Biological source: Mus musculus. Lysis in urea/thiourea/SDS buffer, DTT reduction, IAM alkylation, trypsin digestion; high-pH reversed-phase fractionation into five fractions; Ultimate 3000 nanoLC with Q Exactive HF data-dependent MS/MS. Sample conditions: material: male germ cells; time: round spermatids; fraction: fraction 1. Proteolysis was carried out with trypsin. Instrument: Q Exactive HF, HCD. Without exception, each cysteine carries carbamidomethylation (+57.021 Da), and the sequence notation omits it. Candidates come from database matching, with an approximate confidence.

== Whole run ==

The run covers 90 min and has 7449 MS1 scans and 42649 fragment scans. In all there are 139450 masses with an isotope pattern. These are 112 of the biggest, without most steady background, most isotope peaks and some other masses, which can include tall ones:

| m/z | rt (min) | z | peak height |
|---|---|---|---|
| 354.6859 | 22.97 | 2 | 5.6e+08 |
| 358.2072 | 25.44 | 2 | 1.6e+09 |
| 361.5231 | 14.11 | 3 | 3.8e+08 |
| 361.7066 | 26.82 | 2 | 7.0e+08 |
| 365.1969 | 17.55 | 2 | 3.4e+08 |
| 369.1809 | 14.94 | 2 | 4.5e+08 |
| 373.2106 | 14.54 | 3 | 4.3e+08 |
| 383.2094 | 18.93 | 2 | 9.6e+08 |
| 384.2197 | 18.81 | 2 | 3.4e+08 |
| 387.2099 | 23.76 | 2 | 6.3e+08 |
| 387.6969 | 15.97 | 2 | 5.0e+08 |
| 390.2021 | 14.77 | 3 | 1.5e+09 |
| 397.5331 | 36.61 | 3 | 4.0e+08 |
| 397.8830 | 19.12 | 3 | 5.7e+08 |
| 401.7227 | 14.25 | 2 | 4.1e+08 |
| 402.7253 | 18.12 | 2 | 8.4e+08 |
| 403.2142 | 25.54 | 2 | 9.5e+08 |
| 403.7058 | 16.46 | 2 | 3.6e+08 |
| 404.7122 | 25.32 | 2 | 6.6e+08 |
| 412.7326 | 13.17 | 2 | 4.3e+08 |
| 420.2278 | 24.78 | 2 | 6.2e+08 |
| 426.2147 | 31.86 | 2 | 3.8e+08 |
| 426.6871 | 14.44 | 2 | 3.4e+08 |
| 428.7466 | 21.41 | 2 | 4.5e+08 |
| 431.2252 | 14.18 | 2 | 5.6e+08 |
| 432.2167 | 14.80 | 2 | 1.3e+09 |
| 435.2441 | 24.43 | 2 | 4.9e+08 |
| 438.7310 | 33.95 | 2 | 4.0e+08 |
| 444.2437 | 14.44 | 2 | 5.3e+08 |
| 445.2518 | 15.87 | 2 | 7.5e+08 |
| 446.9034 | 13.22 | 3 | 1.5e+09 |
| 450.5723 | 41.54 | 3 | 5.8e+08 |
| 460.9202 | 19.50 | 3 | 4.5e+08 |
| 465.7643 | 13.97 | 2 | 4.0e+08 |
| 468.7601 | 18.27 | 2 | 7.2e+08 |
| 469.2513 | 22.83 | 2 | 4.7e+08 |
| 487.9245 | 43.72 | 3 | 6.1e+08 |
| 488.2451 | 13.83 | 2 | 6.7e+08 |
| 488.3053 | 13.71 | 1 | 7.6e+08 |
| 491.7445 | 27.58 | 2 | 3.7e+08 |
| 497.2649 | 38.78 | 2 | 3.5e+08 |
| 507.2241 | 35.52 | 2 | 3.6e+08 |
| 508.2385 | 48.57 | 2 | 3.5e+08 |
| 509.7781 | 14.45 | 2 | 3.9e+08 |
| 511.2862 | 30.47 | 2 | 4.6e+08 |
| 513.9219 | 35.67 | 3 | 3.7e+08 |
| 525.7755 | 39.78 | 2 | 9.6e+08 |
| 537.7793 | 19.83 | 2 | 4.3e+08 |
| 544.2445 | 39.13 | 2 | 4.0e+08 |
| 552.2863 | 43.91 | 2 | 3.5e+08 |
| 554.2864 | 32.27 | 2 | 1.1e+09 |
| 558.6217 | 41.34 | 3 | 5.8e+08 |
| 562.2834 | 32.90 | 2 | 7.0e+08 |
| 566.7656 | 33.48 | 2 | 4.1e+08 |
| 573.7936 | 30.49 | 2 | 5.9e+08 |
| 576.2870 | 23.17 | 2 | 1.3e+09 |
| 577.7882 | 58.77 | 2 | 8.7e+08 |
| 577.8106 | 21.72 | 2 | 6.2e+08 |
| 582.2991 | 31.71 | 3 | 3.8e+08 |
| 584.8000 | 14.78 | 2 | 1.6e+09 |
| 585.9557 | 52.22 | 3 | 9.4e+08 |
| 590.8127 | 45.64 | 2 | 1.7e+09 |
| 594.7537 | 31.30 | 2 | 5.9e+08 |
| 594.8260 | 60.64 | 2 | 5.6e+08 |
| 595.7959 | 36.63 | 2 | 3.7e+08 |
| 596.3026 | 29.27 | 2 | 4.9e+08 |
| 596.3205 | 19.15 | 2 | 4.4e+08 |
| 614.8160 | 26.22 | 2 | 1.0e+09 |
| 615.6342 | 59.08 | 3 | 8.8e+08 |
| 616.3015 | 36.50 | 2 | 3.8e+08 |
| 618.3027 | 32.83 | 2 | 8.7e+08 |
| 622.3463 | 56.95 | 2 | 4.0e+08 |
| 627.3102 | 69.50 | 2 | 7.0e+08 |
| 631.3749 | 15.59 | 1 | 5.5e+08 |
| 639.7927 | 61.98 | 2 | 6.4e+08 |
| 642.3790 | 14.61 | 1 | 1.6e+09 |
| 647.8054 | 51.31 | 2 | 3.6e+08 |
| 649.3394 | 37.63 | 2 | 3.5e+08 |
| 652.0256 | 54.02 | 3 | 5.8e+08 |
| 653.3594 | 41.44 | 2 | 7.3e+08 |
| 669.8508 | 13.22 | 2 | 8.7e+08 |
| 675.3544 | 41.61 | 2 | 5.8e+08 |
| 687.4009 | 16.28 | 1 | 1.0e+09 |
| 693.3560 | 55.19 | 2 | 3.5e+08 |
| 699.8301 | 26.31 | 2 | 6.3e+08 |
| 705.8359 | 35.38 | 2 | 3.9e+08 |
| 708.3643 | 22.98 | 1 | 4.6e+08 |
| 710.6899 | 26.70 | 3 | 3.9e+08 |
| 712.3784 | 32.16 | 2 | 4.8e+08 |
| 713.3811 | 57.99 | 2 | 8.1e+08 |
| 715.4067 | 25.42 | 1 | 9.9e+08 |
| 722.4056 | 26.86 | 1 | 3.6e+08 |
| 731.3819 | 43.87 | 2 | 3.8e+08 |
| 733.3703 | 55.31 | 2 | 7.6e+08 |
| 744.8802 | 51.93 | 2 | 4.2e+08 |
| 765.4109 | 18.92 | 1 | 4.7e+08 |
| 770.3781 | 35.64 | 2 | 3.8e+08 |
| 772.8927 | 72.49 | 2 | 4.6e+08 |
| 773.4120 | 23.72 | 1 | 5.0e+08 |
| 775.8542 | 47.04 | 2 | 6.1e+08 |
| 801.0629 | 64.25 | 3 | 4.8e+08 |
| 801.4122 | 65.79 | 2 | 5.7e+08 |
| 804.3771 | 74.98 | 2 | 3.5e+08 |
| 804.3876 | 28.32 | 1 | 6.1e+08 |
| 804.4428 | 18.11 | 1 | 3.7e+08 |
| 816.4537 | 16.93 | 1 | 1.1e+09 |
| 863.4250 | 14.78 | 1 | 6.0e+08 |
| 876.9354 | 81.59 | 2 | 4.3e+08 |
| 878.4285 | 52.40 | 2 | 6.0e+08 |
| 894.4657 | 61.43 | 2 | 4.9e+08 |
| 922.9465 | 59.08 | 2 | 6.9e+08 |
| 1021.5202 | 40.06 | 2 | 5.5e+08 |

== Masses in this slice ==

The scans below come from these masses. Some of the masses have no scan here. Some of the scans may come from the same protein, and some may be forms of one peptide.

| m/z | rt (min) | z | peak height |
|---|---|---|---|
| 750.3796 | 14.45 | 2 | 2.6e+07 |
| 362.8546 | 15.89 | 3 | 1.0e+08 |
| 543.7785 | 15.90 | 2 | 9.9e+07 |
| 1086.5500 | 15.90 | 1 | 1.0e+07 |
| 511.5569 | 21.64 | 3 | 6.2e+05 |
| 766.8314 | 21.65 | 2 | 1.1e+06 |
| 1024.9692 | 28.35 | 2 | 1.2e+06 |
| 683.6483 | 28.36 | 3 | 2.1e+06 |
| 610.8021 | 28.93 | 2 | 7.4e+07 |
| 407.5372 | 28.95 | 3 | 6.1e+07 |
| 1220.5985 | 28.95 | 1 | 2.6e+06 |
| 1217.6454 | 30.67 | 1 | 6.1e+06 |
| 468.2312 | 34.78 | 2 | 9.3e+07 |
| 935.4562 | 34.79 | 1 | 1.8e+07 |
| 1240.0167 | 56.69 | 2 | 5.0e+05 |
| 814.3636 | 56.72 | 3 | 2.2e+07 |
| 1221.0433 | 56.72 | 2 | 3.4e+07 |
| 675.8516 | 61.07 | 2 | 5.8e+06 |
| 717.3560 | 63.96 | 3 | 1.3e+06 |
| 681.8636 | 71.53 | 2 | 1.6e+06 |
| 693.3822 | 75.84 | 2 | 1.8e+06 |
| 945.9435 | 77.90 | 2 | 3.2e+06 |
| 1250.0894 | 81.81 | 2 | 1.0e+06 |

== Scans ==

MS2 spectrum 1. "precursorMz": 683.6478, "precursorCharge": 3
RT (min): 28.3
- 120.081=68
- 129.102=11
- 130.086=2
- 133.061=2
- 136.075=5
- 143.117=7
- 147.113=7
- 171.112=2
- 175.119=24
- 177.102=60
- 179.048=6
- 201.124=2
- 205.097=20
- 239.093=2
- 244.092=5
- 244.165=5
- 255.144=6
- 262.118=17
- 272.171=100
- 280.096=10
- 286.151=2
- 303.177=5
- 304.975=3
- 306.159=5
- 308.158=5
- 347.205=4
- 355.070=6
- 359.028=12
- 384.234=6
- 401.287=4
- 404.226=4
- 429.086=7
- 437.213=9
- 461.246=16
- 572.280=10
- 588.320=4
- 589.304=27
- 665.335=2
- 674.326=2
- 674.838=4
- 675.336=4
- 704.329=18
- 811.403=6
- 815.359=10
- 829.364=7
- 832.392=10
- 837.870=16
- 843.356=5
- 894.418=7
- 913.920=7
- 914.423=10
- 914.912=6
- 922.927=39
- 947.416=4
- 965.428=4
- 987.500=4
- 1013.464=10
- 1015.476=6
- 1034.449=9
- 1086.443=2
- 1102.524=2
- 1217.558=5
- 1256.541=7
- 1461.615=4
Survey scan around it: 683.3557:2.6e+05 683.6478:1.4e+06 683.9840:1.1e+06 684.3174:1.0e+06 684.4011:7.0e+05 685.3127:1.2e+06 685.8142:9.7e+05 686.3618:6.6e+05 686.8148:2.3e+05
Ions assigned:
y1 +R	175.119
y2 +Q	303.177
y3 +T	404.226
y4 +G	461.246
y5 +Q	589.304
y6 +D	704.329
y7 +Q	832.392
y8 +D	947.416
y9 +S	1034.449
y13	1461.615
y15^2 +GR	837.870
y16^2 +L	894.418
y17^2 +G	922.927
b2 +GF	205.097
b3 +G	262.118
b6 +LGR	588.320
b11	1102.524
b12 +D	1217.558
y2-NH3	286.151
y5-NH3	572.280
y7-NH3	815.359
y15-NH3^2	829.364
y17-H2O^2	913.920
y17-NH3^2	914.423
a2	177.102
int(GL-CO)	143.117
int(GL)	171.112
int(DQ)	244.092
int(GLGR)	384.234
imm(F)	120.081
Peptide: GFGLGRPNSESDQDQGTQR
Assignment confidence: 99%
Source protein: ATP-dependent RNA helicase DDX4 (Ddx4, Q61496)

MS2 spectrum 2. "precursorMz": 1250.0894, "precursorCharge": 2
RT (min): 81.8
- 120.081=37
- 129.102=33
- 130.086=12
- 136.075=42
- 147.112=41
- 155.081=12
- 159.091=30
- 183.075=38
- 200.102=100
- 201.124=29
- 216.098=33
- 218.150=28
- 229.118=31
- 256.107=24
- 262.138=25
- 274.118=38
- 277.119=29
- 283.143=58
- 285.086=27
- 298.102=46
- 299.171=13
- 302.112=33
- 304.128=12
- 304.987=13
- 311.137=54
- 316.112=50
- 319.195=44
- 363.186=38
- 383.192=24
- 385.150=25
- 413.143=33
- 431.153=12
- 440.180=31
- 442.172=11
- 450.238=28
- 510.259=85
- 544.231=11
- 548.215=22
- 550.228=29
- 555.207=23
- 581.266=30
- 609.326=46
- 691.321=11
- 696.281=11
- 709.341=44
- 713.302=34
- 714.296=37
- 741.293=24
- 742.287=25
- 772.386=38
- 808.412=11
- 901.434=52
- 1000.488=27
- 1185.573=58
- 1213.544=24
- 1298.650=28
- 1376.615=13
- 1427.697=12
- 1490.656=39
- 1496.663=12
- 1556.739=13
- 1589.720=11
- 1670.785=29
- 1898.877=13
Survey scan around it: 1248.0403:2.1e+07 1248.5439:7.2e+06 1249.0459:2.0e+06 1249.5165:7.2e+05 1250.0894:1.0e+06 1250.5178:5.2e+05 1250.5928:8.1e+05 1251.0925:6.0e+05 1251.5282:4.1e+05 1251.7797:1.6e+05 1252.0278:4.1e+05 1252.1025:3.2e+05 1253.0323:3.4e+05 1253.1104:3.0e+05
Ions assigned:
y1 +K	147.112
y2 +D	262.138
y3 +T	363.186
y4 +F	510.259
y5 +V	609.326
y6 +Y	772.386
y7 +E	901.434
y8 +V	1000.488
y10 +GQ	1185.573
y11 +L	1298.650
y12 +E	1427.697
y13 +E	1556.739
y14 +N	1670.785
y16 +DL	1898.877
b2 +AQ	200.102
b3 +V	299.171
y1-H2O	129.102
y1-NH3	130.086
b2-NH3	183.075
imm(F)	120.081
imm(Y)	136.075
Peptide: AQVNTSDLNEELGQVEYVFTDK
Assignment confidence: 99%
Source protein: Phospholipid-transporting ATPase IF (Atp11b, Q6DFW5)

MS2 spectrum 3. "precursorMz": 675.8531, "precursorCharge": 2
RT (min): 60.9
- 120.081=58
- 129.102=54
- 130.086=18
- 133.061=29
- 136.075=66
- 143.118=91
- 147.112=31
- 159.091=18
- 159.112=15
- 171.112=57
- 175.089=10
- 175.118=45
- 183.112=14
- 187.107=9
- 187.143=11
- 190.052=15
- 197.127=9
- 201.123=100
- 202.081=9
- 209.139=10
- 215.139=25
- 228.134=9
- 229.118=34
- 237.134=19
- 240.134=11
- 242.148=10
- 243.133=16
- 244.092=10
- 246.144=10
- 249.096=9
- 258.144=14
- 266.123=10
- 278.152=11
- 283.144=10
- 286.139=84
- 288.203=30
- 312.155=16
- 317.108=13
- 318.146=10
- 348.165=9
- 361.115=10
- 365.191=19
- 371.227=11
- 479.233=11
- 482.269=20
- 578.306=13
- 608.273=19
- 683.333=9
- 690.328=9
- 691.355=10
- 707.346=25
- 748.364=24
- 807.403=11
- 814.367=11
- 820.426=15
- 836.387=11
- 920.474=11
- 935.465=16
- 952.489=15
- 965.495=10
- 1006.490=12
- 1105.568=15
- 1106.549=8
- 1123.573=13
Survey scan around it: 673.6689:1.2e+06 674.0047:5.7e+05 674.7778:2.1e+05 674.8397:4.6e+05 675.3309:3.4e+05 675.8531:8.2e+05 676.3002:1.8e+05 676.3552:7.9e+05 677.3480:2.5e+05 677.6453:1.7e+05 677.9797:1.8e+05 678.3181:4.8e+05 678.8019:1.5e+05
Ions assigned:
y1 +N	133.061
y2 +I	246.144
y4 +HV	482.269
y8	952.489
b2 +GL	171.112
b3 +D	286.139
b9	1006.490
b10 +V	1105.568
y2-H2O	228.134
y2-NH3	229.118
y8-NH3	935.465
a2	143.118
a3	258.144
int(VQH)	365.191
int(NVQH)	479.233
Peptide: GLDIENVQHVIN
Assignment confidence: 99%
Source protein: ATP-dependent RNA helicase DDX4 (Ddx4, Q61496)

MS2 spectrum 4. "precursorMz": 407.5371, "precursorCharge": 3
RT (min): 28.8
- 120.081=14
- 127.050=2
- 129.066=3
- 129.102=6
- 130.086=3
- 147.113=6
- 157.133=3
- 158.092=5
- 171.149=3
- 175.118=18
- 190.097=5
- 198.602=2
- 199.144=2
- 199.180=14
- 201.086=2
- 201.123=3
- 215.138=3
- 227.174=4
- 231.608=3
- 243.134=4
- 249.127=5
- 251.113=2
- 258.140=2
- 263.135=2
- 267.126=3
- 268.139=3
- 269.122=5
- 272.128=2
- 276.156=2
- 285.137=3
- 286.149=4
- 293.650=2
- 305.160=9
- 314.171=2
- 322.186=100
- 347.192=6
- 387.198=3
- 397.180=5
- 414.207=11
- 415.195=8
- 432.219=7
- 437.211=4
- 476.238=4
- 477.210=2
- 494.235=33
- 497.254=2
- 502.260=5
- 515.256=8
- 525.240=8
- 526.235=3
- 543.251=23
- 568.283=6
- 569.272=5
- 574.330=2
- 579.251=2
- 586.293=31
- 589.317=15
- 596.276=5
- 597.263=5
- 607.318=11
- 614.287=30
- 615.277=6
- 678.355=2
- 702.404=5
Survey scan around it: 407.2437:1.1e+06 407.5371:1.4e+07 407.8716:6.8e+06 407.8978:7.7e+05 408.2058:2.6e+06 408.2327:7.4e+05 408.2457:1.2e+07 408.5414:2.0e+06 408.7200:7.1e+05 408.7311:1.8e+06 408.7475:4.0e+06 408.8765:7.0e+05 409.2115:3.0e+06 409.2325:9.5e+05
Ions assigned:
y1 +R	175.118
y2 +F	322.186
y3 +D	437.211
y4 +G	494.235
y5 +L	607.318
y6 +A	678.355
b2 +ER	286.149
b3 +E	415.195
b4 +Q	543.251
b4^2	272.128
b5 +A	614.287
y1-NH3	158.092
y2-NH3	305.160
y4-NH3	477.210
b2-H2O	268.139
b2-NH3	269.122
b3-H2O	397.180
b4-H2O	525.240
b5-H2O	596.276
b5-NH3	597.263
a3	387.198
a4	515.256
a5	586.293
int(REQ)	414.207
imm(F)	120.081
Peptide: EREQALGDFR
Assignment confidence: 99%
Source protein: ATP-dependent RNA helicase DDX4 (Ddx4, Q61496)

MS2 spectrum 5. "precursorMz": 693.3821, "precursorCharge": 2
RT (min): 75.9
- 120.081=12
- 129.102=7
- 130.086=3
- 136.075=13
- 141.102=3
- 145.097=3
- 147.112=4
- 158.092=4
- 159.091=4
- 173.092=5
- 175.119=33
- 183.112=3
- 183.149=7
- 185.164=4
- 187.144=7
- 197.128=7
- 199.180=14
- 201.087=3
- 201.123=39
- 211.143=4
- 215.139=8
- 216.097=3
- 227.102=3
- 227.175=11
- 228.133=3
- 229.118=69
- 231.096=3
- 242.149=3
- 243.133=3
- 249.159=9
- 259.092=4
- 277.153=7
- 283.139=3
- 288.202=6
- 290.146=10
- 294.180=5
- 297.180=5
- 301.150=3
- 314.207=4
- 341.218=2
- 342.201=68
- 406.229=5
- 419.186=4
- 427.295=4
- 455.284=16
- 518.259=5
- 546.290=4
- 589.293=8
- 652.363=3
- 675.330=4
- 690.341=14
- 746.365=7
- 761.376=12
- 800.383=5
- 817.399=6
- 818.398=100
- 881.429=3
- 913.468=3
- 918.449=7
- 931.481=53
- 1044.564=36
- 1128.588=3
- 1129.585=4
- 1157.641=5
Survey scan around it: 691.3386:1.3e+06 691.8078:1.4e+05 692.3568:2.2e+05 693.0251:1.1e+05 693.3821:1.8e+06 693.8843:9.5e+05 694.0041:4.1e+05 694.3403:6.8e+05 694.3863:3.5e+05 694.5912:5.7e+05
Ions assigned:
y1 +R	175.119
y2 +D	290.146
y3 +E	419.186
y4 +V	518.259
y5 +A	589.293
y6 +T	690.341
y7 +A	761.376
y8 +G	818.398
y9 +L	931.481
y10 +L	1044.564
y11 +I	1157.641
b2 +DL	229.118
b3 +I	342.201
b4 +L	455.284
y1-NH3	158.092
y8-H2O	800.383
y9-H2O	913.468
a2	201.123
a3	314.207
int(AT-CO)	145.097
int(AT)	173.092
int(LI-CO)	199.180
int(LI)	227.175
int(LGA)	242.149
int(GATA)	301.150
Peptide: DLILLGATAVEDR
Assignment confidence: 99%
Source protein: Phospholipid-transporting ATPase IF (Atp11b, Q6DFW5)

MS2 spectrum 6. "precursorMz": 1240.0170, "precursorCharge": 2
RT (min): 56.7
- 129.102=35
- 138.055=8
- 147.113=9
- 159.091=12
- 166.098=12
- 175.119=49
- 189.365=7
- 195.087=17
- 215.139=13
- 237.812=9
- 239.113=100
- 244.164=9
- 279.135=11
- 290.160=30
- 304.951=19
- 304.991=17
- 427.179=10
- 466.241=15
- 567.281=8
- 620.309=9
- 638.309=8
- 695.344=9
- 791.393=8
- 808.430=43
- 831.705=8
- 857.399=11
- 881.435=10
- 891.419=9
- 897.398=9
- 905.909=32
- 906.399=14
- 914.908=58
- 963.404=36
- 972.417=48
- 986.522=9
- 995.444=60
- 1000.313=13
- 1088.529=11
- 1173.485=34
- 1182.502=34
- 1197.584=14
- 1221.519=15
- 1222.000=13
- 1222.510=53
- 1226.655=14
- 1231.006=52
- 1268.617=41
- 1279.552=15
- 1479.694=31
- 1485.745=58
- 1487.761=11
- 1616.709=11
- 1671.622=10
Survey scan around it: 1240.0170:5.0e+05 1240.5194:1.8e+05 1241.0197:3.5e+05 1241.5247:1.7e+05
Ions assigned:
y8	1000.313
y15	1671.622
b2 +HT	239.113
b4 +LN	466.241
b5 +T	567.281
b7 +AG	695.344
b8 +I	808.430
b12	1197.584
b13 +A	1268.617
b15 +PN	1479.694
b18^2 +PVD(+37.95)	914.908
b19^2 +D	972.417
b22^2 +ESW	1173.485
b6-H2O	620.309
b8-NH3	791.393
b18-H2O^2	905.909
b18-NH3^2	906.399
b19-H2O^2	963.404
prec-H2O^2	1231.006
int(TL)	215.139
imm(W)	159.091
Peptide: HTLNTAGISSSQAPNPVDDESWD + a calcium ion in place of two protons (+37.947 Da) (site open)
Assignment confidence: 90%
Source protein: ATP-dependent RNA helicase DDX4 (Ddx4, Q61496)

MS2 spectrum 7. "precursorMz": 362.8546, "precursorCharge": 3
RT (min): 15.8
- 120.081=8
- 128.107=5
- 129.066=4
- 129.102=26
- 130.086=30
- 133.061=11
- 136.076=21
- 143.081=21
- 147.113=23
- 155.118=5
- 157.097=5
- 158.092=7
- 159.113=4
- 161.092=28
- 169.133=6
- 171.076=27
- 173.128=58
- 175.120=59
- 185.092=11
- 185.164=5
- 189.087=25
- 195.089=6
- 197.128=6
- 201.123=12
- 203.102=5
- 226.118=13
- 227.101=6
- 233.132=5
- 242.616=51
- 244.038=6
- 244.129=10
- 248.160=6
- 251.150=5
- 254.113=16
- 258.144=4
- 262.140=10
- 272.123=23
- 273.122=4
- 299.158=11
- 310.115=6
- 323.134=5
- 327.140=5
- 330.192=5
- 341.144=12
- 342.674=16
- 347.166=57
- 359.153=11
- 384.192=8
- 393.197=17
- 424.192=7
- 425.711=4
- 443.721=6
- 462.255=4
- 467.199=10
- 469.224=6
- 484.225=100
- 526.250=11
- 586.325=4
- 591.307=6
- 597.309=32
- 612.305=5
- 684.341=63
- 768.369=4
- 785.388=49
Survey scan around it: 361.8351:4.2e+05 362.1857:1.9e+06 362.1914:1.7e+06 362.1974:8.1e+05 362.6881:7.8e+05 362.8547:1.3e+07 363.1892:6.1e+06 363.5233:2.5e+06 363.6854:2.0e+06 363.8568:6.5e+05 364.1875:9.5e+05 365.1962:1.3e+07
Ions assigned:
y1 +R	175.120
y3 +GD	347.166
y4 +H	484.225
y4^2	242.616
y5 +I	597.309
y5^2	299.158
y6 +S	684.341
y6^2	342.674
y7 +T	785.388
y7^2	393.197
y8^2 +T	443.721
b2 +IS	201.123
y1-NH3	158.092
y2-NH3	273.122
y4-NH3	467.199
y7-NH3	768.369
y7-H2O^2	384.192
a2	173.128
int(ST-CO)	161.092
int(ST-H2O)	171.076
int(TT-H2O)	185.092
int(ST)	189.087
int(HG)	195.089
int(TT)	203.102
int(IH)	251.150
int(HGD)	310.115
Peptide: ISTTSIHGDR
Assignment confidence: 99%
Source protein: ATP-dependent RNA helicase DDX4 (Ddx4, Q61496)

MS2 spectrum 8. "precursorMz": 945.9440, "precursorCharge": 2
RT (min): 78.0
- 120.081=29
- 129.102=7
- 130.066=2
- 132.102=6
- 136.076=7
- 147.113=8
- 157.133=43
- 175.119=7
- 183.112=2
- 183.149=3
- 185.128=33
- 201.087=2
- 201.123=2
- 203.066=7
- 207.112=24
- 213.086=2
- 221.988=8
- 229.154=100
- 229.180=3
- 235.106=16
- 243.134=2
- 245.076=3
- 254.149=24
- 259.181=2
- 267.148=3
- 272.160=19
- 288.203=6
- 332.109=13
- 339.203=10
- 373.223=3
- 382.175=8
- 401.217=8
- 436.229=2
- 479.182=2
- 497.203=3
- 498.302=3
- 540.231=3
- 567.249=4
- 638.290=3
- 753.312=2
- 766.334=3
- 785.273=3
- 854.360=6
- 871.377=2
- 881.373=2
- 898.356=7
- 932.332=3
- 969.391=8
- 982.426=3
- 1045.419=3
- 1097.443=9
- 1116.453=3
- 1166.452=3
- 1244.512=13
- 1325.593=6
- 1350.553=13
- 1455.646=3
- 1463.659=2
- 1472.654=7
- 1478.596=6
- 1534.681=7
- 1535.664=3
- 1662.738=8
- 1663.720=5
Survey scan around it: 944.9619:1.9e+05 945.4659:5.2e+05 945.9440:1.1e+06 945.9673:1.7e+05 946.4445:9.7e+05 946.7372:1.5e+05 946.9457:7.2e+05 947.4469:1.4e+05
Ions assigned:
y1 +L	132.102
y2 +P	229.154
y12	1325.593
y13 +F	1472.654
b2 +AI	185.128
b3 +S	272.160
b12	1350.553
b14 +LA	1534.681
b15 +Q	1662.738
y3-H2O	339.203
y13-NH3	1455.646
b3-H2O	254.149
b4-H2O	401.217
a2	157.133
int(IS-H2O)	183.112
int(IS)	201.123
int(DS)	203.066
int(SF-CO)	207.112
int(SF)	235.106
int(DTD)	332.109
int(SFF)	382.175
int(NHLA)	436.229
int(SFFD)	497.203
imm(F)	120.081
Peptide: AISFFDTDSDNHLAQPL
Assignment confidence: 99%
Source protein: ATP-dependent RNA helicase DDX4 (Ddx4, Q61496)

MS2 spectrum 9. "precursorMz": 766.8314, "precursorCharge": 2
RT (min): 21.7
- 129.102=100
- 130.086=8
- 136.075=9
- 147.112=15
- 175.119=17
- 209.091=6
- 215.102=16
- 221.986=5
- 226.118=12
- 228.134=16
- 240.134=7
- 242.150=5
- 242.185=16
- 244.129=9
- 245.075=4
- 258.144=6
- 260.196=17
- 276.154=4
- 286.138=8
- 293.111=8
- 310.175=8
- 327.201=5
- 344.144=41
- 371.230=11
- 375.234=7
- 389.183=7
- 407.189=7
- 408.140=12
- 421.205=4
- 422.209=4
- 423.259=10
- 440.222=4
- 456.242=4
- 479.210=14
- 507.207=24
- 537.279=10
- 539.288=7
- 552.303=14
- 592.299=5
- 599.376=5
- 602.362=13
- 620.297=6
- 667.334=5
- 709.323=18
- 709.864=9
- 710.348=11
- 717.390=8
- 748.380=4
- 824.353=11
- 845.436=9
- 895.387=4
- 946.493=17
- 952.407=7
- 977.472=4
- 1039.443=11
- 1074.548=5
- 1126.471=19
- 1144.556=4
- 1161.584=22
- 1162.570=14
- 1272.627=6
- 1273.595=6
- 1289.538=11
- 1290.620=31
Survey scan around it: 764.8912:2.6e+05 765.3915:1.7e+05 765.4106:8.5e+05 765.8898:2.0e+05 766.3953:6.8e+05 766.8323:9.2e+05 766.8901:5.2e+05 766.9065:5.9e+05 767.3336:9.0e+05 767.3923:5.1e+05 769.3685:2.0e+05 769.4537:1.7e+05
Ions assigned:
y1 +R	175.119
y4 +TFN	537.279
y8	895.387
y9 +G	952.407
y10 +S	1039.443
y11 +S	1126.471
y12 +Y	1289.538
b2 +DK	244.129
b3 +Y	407.189
b7	709.323
b8 +N(+0.98)	824.353
b2-H2O	226.118
b3-H2O	389.183
imm(Y)	136.075
Peptide: DKYSSGAN(+0.98)GDTFNR
Assignment confidence: 98%
Source protein: ATP-dependent RNA helicase DDX4 (Ddx4, Q61496)

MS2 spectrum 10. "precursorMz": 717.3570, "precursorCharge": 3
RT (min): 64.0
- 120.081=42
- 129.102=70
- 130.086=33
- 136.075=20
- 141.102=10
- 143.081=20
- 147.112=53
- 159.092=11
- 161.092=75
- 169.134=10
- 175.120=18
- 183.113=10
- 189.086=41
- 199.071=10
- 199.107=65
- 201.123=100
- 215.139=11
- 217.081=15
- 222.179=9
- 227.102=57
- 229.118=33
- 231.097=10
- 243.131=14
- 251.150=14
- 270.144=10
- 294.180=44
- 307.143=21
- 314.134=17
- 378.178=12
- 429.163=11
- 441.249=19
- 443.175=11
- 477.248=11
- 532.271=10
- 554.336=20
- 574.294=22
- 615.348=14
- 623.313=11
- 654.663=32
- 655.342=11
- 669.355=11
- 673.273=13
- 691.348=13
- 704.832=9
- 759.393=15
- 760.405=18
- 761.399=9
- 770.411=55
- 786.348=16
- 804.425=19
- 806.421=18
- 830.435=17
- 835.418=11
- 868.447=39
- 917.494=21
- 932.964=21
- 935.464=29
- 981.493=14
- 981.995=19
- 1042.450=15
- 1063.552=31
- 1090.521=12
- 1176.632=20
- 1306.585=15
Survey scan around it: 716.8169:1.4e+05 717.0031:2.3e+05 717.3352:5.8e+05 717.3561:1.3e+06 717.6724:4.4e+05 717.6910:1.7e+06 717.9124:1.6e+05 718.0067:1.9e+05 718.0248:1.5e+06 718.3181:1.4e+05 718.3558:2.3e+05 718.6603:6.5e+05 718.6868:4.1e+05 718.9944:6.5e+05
Ions assigned:
y1 +K	147.112
y2 +F	294.180
y3 +F	441.249
y4 +L	554.336
y5 +D	669.355
y6 +H	806.421
y7 +E	935.464
y8 +K	1063.552
y9 +I	1176.632
y12^2 +TEL	760.405
y14^2 +SE	868.447
y15^2 +E	932.964
y16^2 +P	981.493
y16^3	654.663
b2 +TS	189.086
y1-H2O	129.102
y1-NH3	130.086
a2	161.092
int(SPE)	314.134
int(PESE)	443.175
imm(F)	120.081
y16^2 M+1	981.995
Peptide: TSPESETELIKEHDLFFK
Assignment confidence: 99%
Source protein: Phospholipid-transporting ATPase IF (Atp11b, Q6DFW5)

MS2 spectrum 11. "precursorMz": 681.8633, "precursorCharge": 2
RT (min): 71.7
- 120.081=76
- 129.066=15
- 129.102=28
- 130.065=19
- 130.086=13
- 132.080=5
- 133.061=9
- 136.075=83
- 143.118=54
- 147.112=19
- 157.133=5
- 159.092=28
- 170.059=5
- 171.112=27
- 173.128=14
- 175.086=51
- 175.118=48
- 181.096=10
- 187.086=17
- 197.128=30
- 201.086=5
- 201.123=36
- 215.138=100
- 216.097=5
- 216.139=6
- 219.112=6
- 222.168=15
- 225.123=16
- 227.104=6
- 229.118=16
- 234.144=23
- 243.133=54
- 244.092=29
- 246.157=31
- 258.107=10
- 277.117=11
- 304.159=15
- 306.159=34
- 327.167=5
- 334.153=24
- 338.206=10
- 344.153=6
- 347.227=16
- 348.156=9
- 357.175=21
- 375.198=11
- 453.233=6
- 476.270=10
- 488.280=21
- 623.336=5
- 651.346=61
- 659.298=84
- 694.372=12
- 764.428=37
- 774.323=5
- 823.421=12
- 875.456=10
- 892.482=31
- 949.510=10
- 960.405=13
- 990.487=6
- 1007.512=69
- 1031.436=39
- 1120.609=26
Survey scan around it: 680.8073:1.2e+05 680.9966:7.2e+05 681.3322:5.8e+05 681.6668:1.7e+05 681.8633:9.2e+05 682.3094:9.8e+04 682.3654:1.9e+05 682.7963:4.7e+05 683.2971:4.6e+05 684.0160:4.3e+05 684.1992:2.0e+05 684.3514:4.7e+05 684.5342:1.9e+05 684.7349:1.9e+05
Ions assigned:
y1 +R	175.118
y2 +A	246.157
y3 +E	375.198
y4 +L	488.280
y5 +Y	651.346
y6 +I	764.428
y7 +Q	892.482
y8 +N(+0.98)	1007.512
y9 +I	1120.609
b2 +EL	243.133
b7	875.456
y8-NH3	990.487
b2-H2O	225.123
b3-H2O	338.206
b4-H2O	453.233
b6-H2O	694.372
a2	215.138
int(EA)	201.086
int(IN(+0.98)-CO)	201.123
int(N(+0.98)Q-CO)	216.097
int(IN(+0.98))	229.118
int(N(+0.98)Q)	244.092
int(IN(+0.98)Q)	357.175
imm(Y)	136.075
Peptide: ELIN(+0.98)QIYLEAR
Assignment confidence: 99%
Source protein: ATP-dependent RNA helicase DDX4 (Ddx4, Q61496)

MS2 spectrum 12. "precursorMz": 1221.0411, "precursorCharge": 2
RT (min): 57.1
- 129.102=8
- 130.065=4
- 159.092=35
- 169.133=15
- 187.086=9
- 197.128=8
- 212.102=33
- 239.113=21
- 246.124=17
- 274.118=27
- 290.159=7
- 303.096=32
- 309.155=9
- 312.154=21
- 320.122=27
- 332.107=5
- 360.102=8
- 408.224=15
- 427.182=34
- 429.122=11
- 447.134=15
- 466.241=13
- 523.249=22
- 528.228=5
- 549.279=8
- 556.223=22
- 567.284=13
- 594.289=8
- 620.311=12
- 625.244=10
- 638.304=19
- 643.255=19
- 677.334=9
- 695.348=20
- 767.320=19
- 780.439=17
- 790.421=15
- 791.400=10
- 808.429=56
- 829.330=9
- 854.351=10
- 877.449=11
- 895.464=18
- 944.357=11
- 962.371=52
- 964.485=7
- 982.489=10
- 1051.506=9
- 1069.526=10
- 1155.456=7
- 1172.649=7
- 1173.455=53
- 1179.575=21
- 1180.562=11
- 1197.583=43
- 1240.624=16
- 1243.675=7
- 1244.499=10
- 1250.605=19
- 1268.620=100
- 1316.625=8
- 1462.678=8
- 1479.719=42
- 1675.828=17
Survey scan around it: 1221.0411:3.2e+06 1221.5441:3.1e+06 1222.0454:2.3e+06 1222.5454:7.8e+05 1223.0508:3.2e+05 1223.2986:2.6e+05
Against scan 6, this peptide measures about 37.95 Da lighter. The peaks in common include that scan's b2, b4, b5, b7, b8, b12, b13 and b15. Moved by the same mass: scan 6's y8 to 962.371.
Ions assigned:
y2 +WD	320.122
y8	962.371
y10 +PN	1173.455
y11 +A	1244.499
b2 +HT	239.113
b4 +LN	466.241
b5 +T	567.284
b7 +AG	695.348
b8 +I	808.429
b9 +S	895.464
b10 +S	982.489
b11 +S	1069.526
b12 +Q	1197.583
b13 +A	1268.620
b15 +PN	1479.719
b17 +PV	1675.828
y8-H2O	944.357
y10-H2O	1155.456
b5-H2O	549.279
b6-H2O	620.311
b7-H2O	677.334
b8-H2O	790.421
b8-NH3	791.400
b9-H2O	877.449
b10-H2O	964.485
b11-H2O	1051.506
b12-H2O	1179.575
b12-NH3	1180.562
b13-H2O	1250.605
b15-NH3	1462.678
a8	780.439
a13	1240.624
int(PV-CO)	169.133
int(PV)	197.128
int(PN)	212.102
int(SW-CO)	246.124
int(SW)	274.118
int(PNP)	309.155
int(PVD)	312.154
int(DES)	332.107
int(DDE)	360.102
int(PNPV)	408.224
int(PVDD)	427.182
int(DDES)	447.134
int(PNPVD)	523.249
int(PVDDE)	556.223
int(PVDDES)	643.255
imm(W)	159.092
Peptide: HTLNTAGISSSQAPNPVDDESWD
Assignment confidence: 99%
Source protein: ATP-dependent RNA helicase DDX4 (Ddx4, Q61496)

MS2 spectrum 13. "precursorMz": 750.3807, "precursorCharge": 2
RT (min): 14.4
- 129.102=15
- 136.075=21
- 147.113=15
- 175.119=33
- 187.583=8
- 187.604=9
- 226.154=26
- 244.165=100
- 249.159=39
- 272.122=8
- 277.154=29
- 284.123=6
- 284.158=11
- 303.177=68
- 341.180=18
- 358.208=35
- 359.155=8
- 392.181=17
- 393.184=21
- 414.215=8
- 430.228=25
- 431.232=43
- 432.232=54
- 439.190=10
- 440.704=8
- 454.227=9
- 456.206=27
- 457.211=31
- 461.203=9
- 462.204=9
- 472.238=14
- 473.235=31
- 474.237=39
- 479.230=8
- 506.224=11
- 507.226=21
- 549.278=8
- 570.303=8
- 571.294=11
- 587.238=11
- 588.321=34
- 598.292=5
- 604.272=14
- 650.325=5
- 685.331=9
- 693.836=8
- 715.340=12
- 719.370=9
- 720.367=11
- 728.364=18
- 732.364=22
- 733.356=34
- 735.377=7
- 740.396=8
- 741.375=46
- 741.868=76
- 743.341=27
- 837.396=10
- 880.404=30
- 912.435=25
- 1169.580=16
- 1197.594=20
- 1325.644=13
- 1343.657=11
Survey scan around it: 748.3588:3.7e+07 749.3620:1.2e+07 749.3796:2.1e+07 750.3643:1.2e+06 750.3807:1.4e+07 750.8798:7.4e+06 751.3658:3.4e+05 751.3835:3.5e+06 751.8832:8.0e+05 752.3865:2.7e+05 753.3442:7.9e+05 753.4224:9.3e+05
Relative to scan 7, this peptide measures about 413.20 Da heavier. Shared peaks include scan 7's y1. Moved by the same mass, divided by the ion's charge: scan 7's y6^2 to 549.278 (y9^2 here), y8^2 to 650.325 (y11^2 here).
Ions assigned:
y1 +R	175.119
y2 +Q	303.177
y4 +RE	588.321
y9^2	549.278
y11^2 +TT	650.325
y12^2 +S	693.836
b7	740.396
b9 +GD	912.435
b11 +RE	1197.594
b12 +Q	1325.644
y3-H2O	414.215
y4-H2O	570.303
y4-NH3	571.294
y5-H2O	685.331
y6-NH3	743.341
y7-NH3	880.404
y7-NH3^2	440.704
b3-H2O	284.158
b5-H2O	472.238
prec-H2O^2	741.375
prec-NH3^2	741.868
Peptide: ISTTSIHGDREQR
Assignment confidence: 99%
Source protein: ATP-dependent RNA helicase DDX4 (Ddx4, Q61496)

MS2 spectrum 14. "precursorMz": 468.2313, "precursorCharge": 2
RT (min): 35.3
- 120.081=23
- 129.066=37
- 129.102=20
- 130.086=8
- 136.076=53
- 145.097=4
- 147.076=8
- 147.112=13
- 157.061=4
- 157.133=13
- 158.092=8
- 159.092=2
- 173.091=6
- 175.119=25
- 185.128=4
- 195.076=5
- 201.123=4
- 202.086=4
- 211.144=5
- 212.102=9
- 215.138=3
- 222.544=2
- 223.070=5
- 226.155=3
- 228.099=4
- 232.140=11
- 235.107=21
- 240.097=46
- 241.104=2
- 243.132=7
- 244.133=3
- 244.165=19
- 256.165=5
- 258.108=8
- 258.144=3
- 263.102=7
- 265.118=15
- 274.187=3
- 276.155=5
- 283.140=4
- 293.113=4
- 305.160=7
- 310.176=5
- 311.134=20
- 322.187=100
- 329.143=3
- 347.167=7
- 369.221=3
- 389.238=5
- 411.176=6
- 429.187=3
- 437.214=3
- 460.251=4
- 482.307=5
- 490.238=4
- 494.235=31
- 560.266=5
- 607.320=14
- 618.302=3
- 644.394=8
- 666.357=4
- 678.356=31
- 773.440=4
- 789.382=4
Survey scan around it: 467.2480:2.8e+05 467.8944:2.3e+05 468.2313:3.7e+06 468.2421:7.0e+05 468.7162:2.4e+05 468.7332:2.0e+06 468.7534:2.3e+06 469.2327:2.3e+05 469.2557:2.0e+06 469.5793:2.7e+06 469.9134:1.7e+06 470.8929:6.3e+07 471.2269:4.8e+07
Compared with scan 4, the neutral mass is about 285.14 Da lighter. The peaks in common include scan 4's y1, y2, y3, y4, y5 and y6. Shifted by that mass: scan 4's b4 to 258.108 (b2 here), b5 to 329.143 (b3 here).
Ions assigned:
y1 +R	175.119
y2 +F	322.187
y3 +D	437.214
y4 +G	494.235
y5 +L	607.320
y6 +A	678.356
b2 +EQ	258.108
b3 +A	329.143
y1-NH3	158.092
y2-NH3	305.160
y7-NH3	789.382
b2-H2O	240.097
b3-H2O	311.134
int(AL-CO)	157.133
int(AL)	185.128
int(DF-CO)	235.107
int(DF)	263.102
imm(F)	120.081
Peptide: EQALGDFR
Assignment confidence: 99%
Source protein: ATP-dependent RNA helicase DDX4 (Ddx4, Q61496)

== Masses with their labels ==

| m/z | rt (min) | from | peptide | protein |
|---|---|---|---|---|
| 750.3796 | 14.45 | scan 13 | ISTTSIHGDREQR | Ddx4 |
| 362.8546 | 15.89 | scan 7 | ISTTSIHGDR | Ddx4 |
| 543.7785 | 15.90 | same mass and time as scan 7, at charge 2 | ISTTSIHGDR | Ddx4 |
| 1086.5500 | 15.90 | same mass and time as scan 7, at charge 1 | ISTTSIHGDR | Ddx4 |
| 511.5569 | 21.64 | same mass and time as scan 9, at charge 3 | DKYSSGAN(+0.98)GDTFNR | Ddx4 |
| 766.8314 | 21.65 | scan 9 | DKYSSGAN(+0.98)GDTFNR | Ddx4 |
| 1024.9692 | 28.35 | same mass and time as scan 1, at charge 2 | GFGLGRPNSESDQDQGTQR | Ddx4 |
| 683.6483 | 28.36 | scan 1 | GFGLGRPNSESDQDQGTQR | Ddx4 |
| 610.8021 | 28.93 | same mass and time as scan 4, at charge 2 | EREQALGDFR | Ddx4 |
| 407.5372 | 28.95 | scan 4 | EREQALGDFR | Ddx4 |
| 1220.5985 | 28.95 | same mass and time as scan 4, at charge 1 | EREQALGDFR | Ddx4 |
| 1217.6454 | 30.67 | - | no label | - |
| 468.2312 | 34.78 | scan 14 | EQALGDFR | Ddx4 |
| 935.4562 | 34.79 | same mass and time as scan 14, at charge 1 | EQALGDFR | Ddx4 |
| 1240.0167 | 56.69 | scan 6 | HTLNTAGISSSQAPNPVDDESWD + a calcium ion in place of two protons (+37.947 Da) (site open) | Ddx4 |
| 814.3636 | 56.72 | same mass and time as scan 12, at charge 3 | HTLNTAGISSSQAPNPVDDESWD | Ddx4 |
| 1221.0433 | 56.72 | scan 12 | HTLNTAGISSSQAPNPVDDESWD | Ddx4 |
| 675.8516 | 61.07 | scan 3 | GLDIENVQHVIN | Ddx4 |
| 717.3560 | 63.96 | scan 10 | TSPESETELIKEHDLFFK | Atp11b |
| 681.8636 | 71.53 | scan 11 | ELIN(+0.98)QIYLEAR | Ddx4 |
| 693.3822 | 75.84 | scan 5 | DLILLGATAVEDR | Atp11b |
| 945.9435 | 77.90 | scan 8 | AISFFDTDSDNHLAQPL | Ddx4 |
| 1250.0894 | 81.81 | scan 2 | AQVNTSDLNEELGQVEYVFTDK | Atp11b |

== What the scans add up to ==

- Scans 1, 3, 4, 6, 7, 8, 9, 11, 12, 13 and 14: 10 peptides of ATP-dependent RNA helicase DDX4 (Ddx4, Q61496). These scans cover residues 25-38, 134-152, 349-359, 538-560, 576-587, 613-629 and 680-702 of its 702 residues.
- Scans 2, 5 and 10: 3 peptides of Phospholipid-transporting ATPase IF (Atp11b, Q6DFW5). These scans cover residues 387-408, 472-489 and 670-682 of its 1175 residues.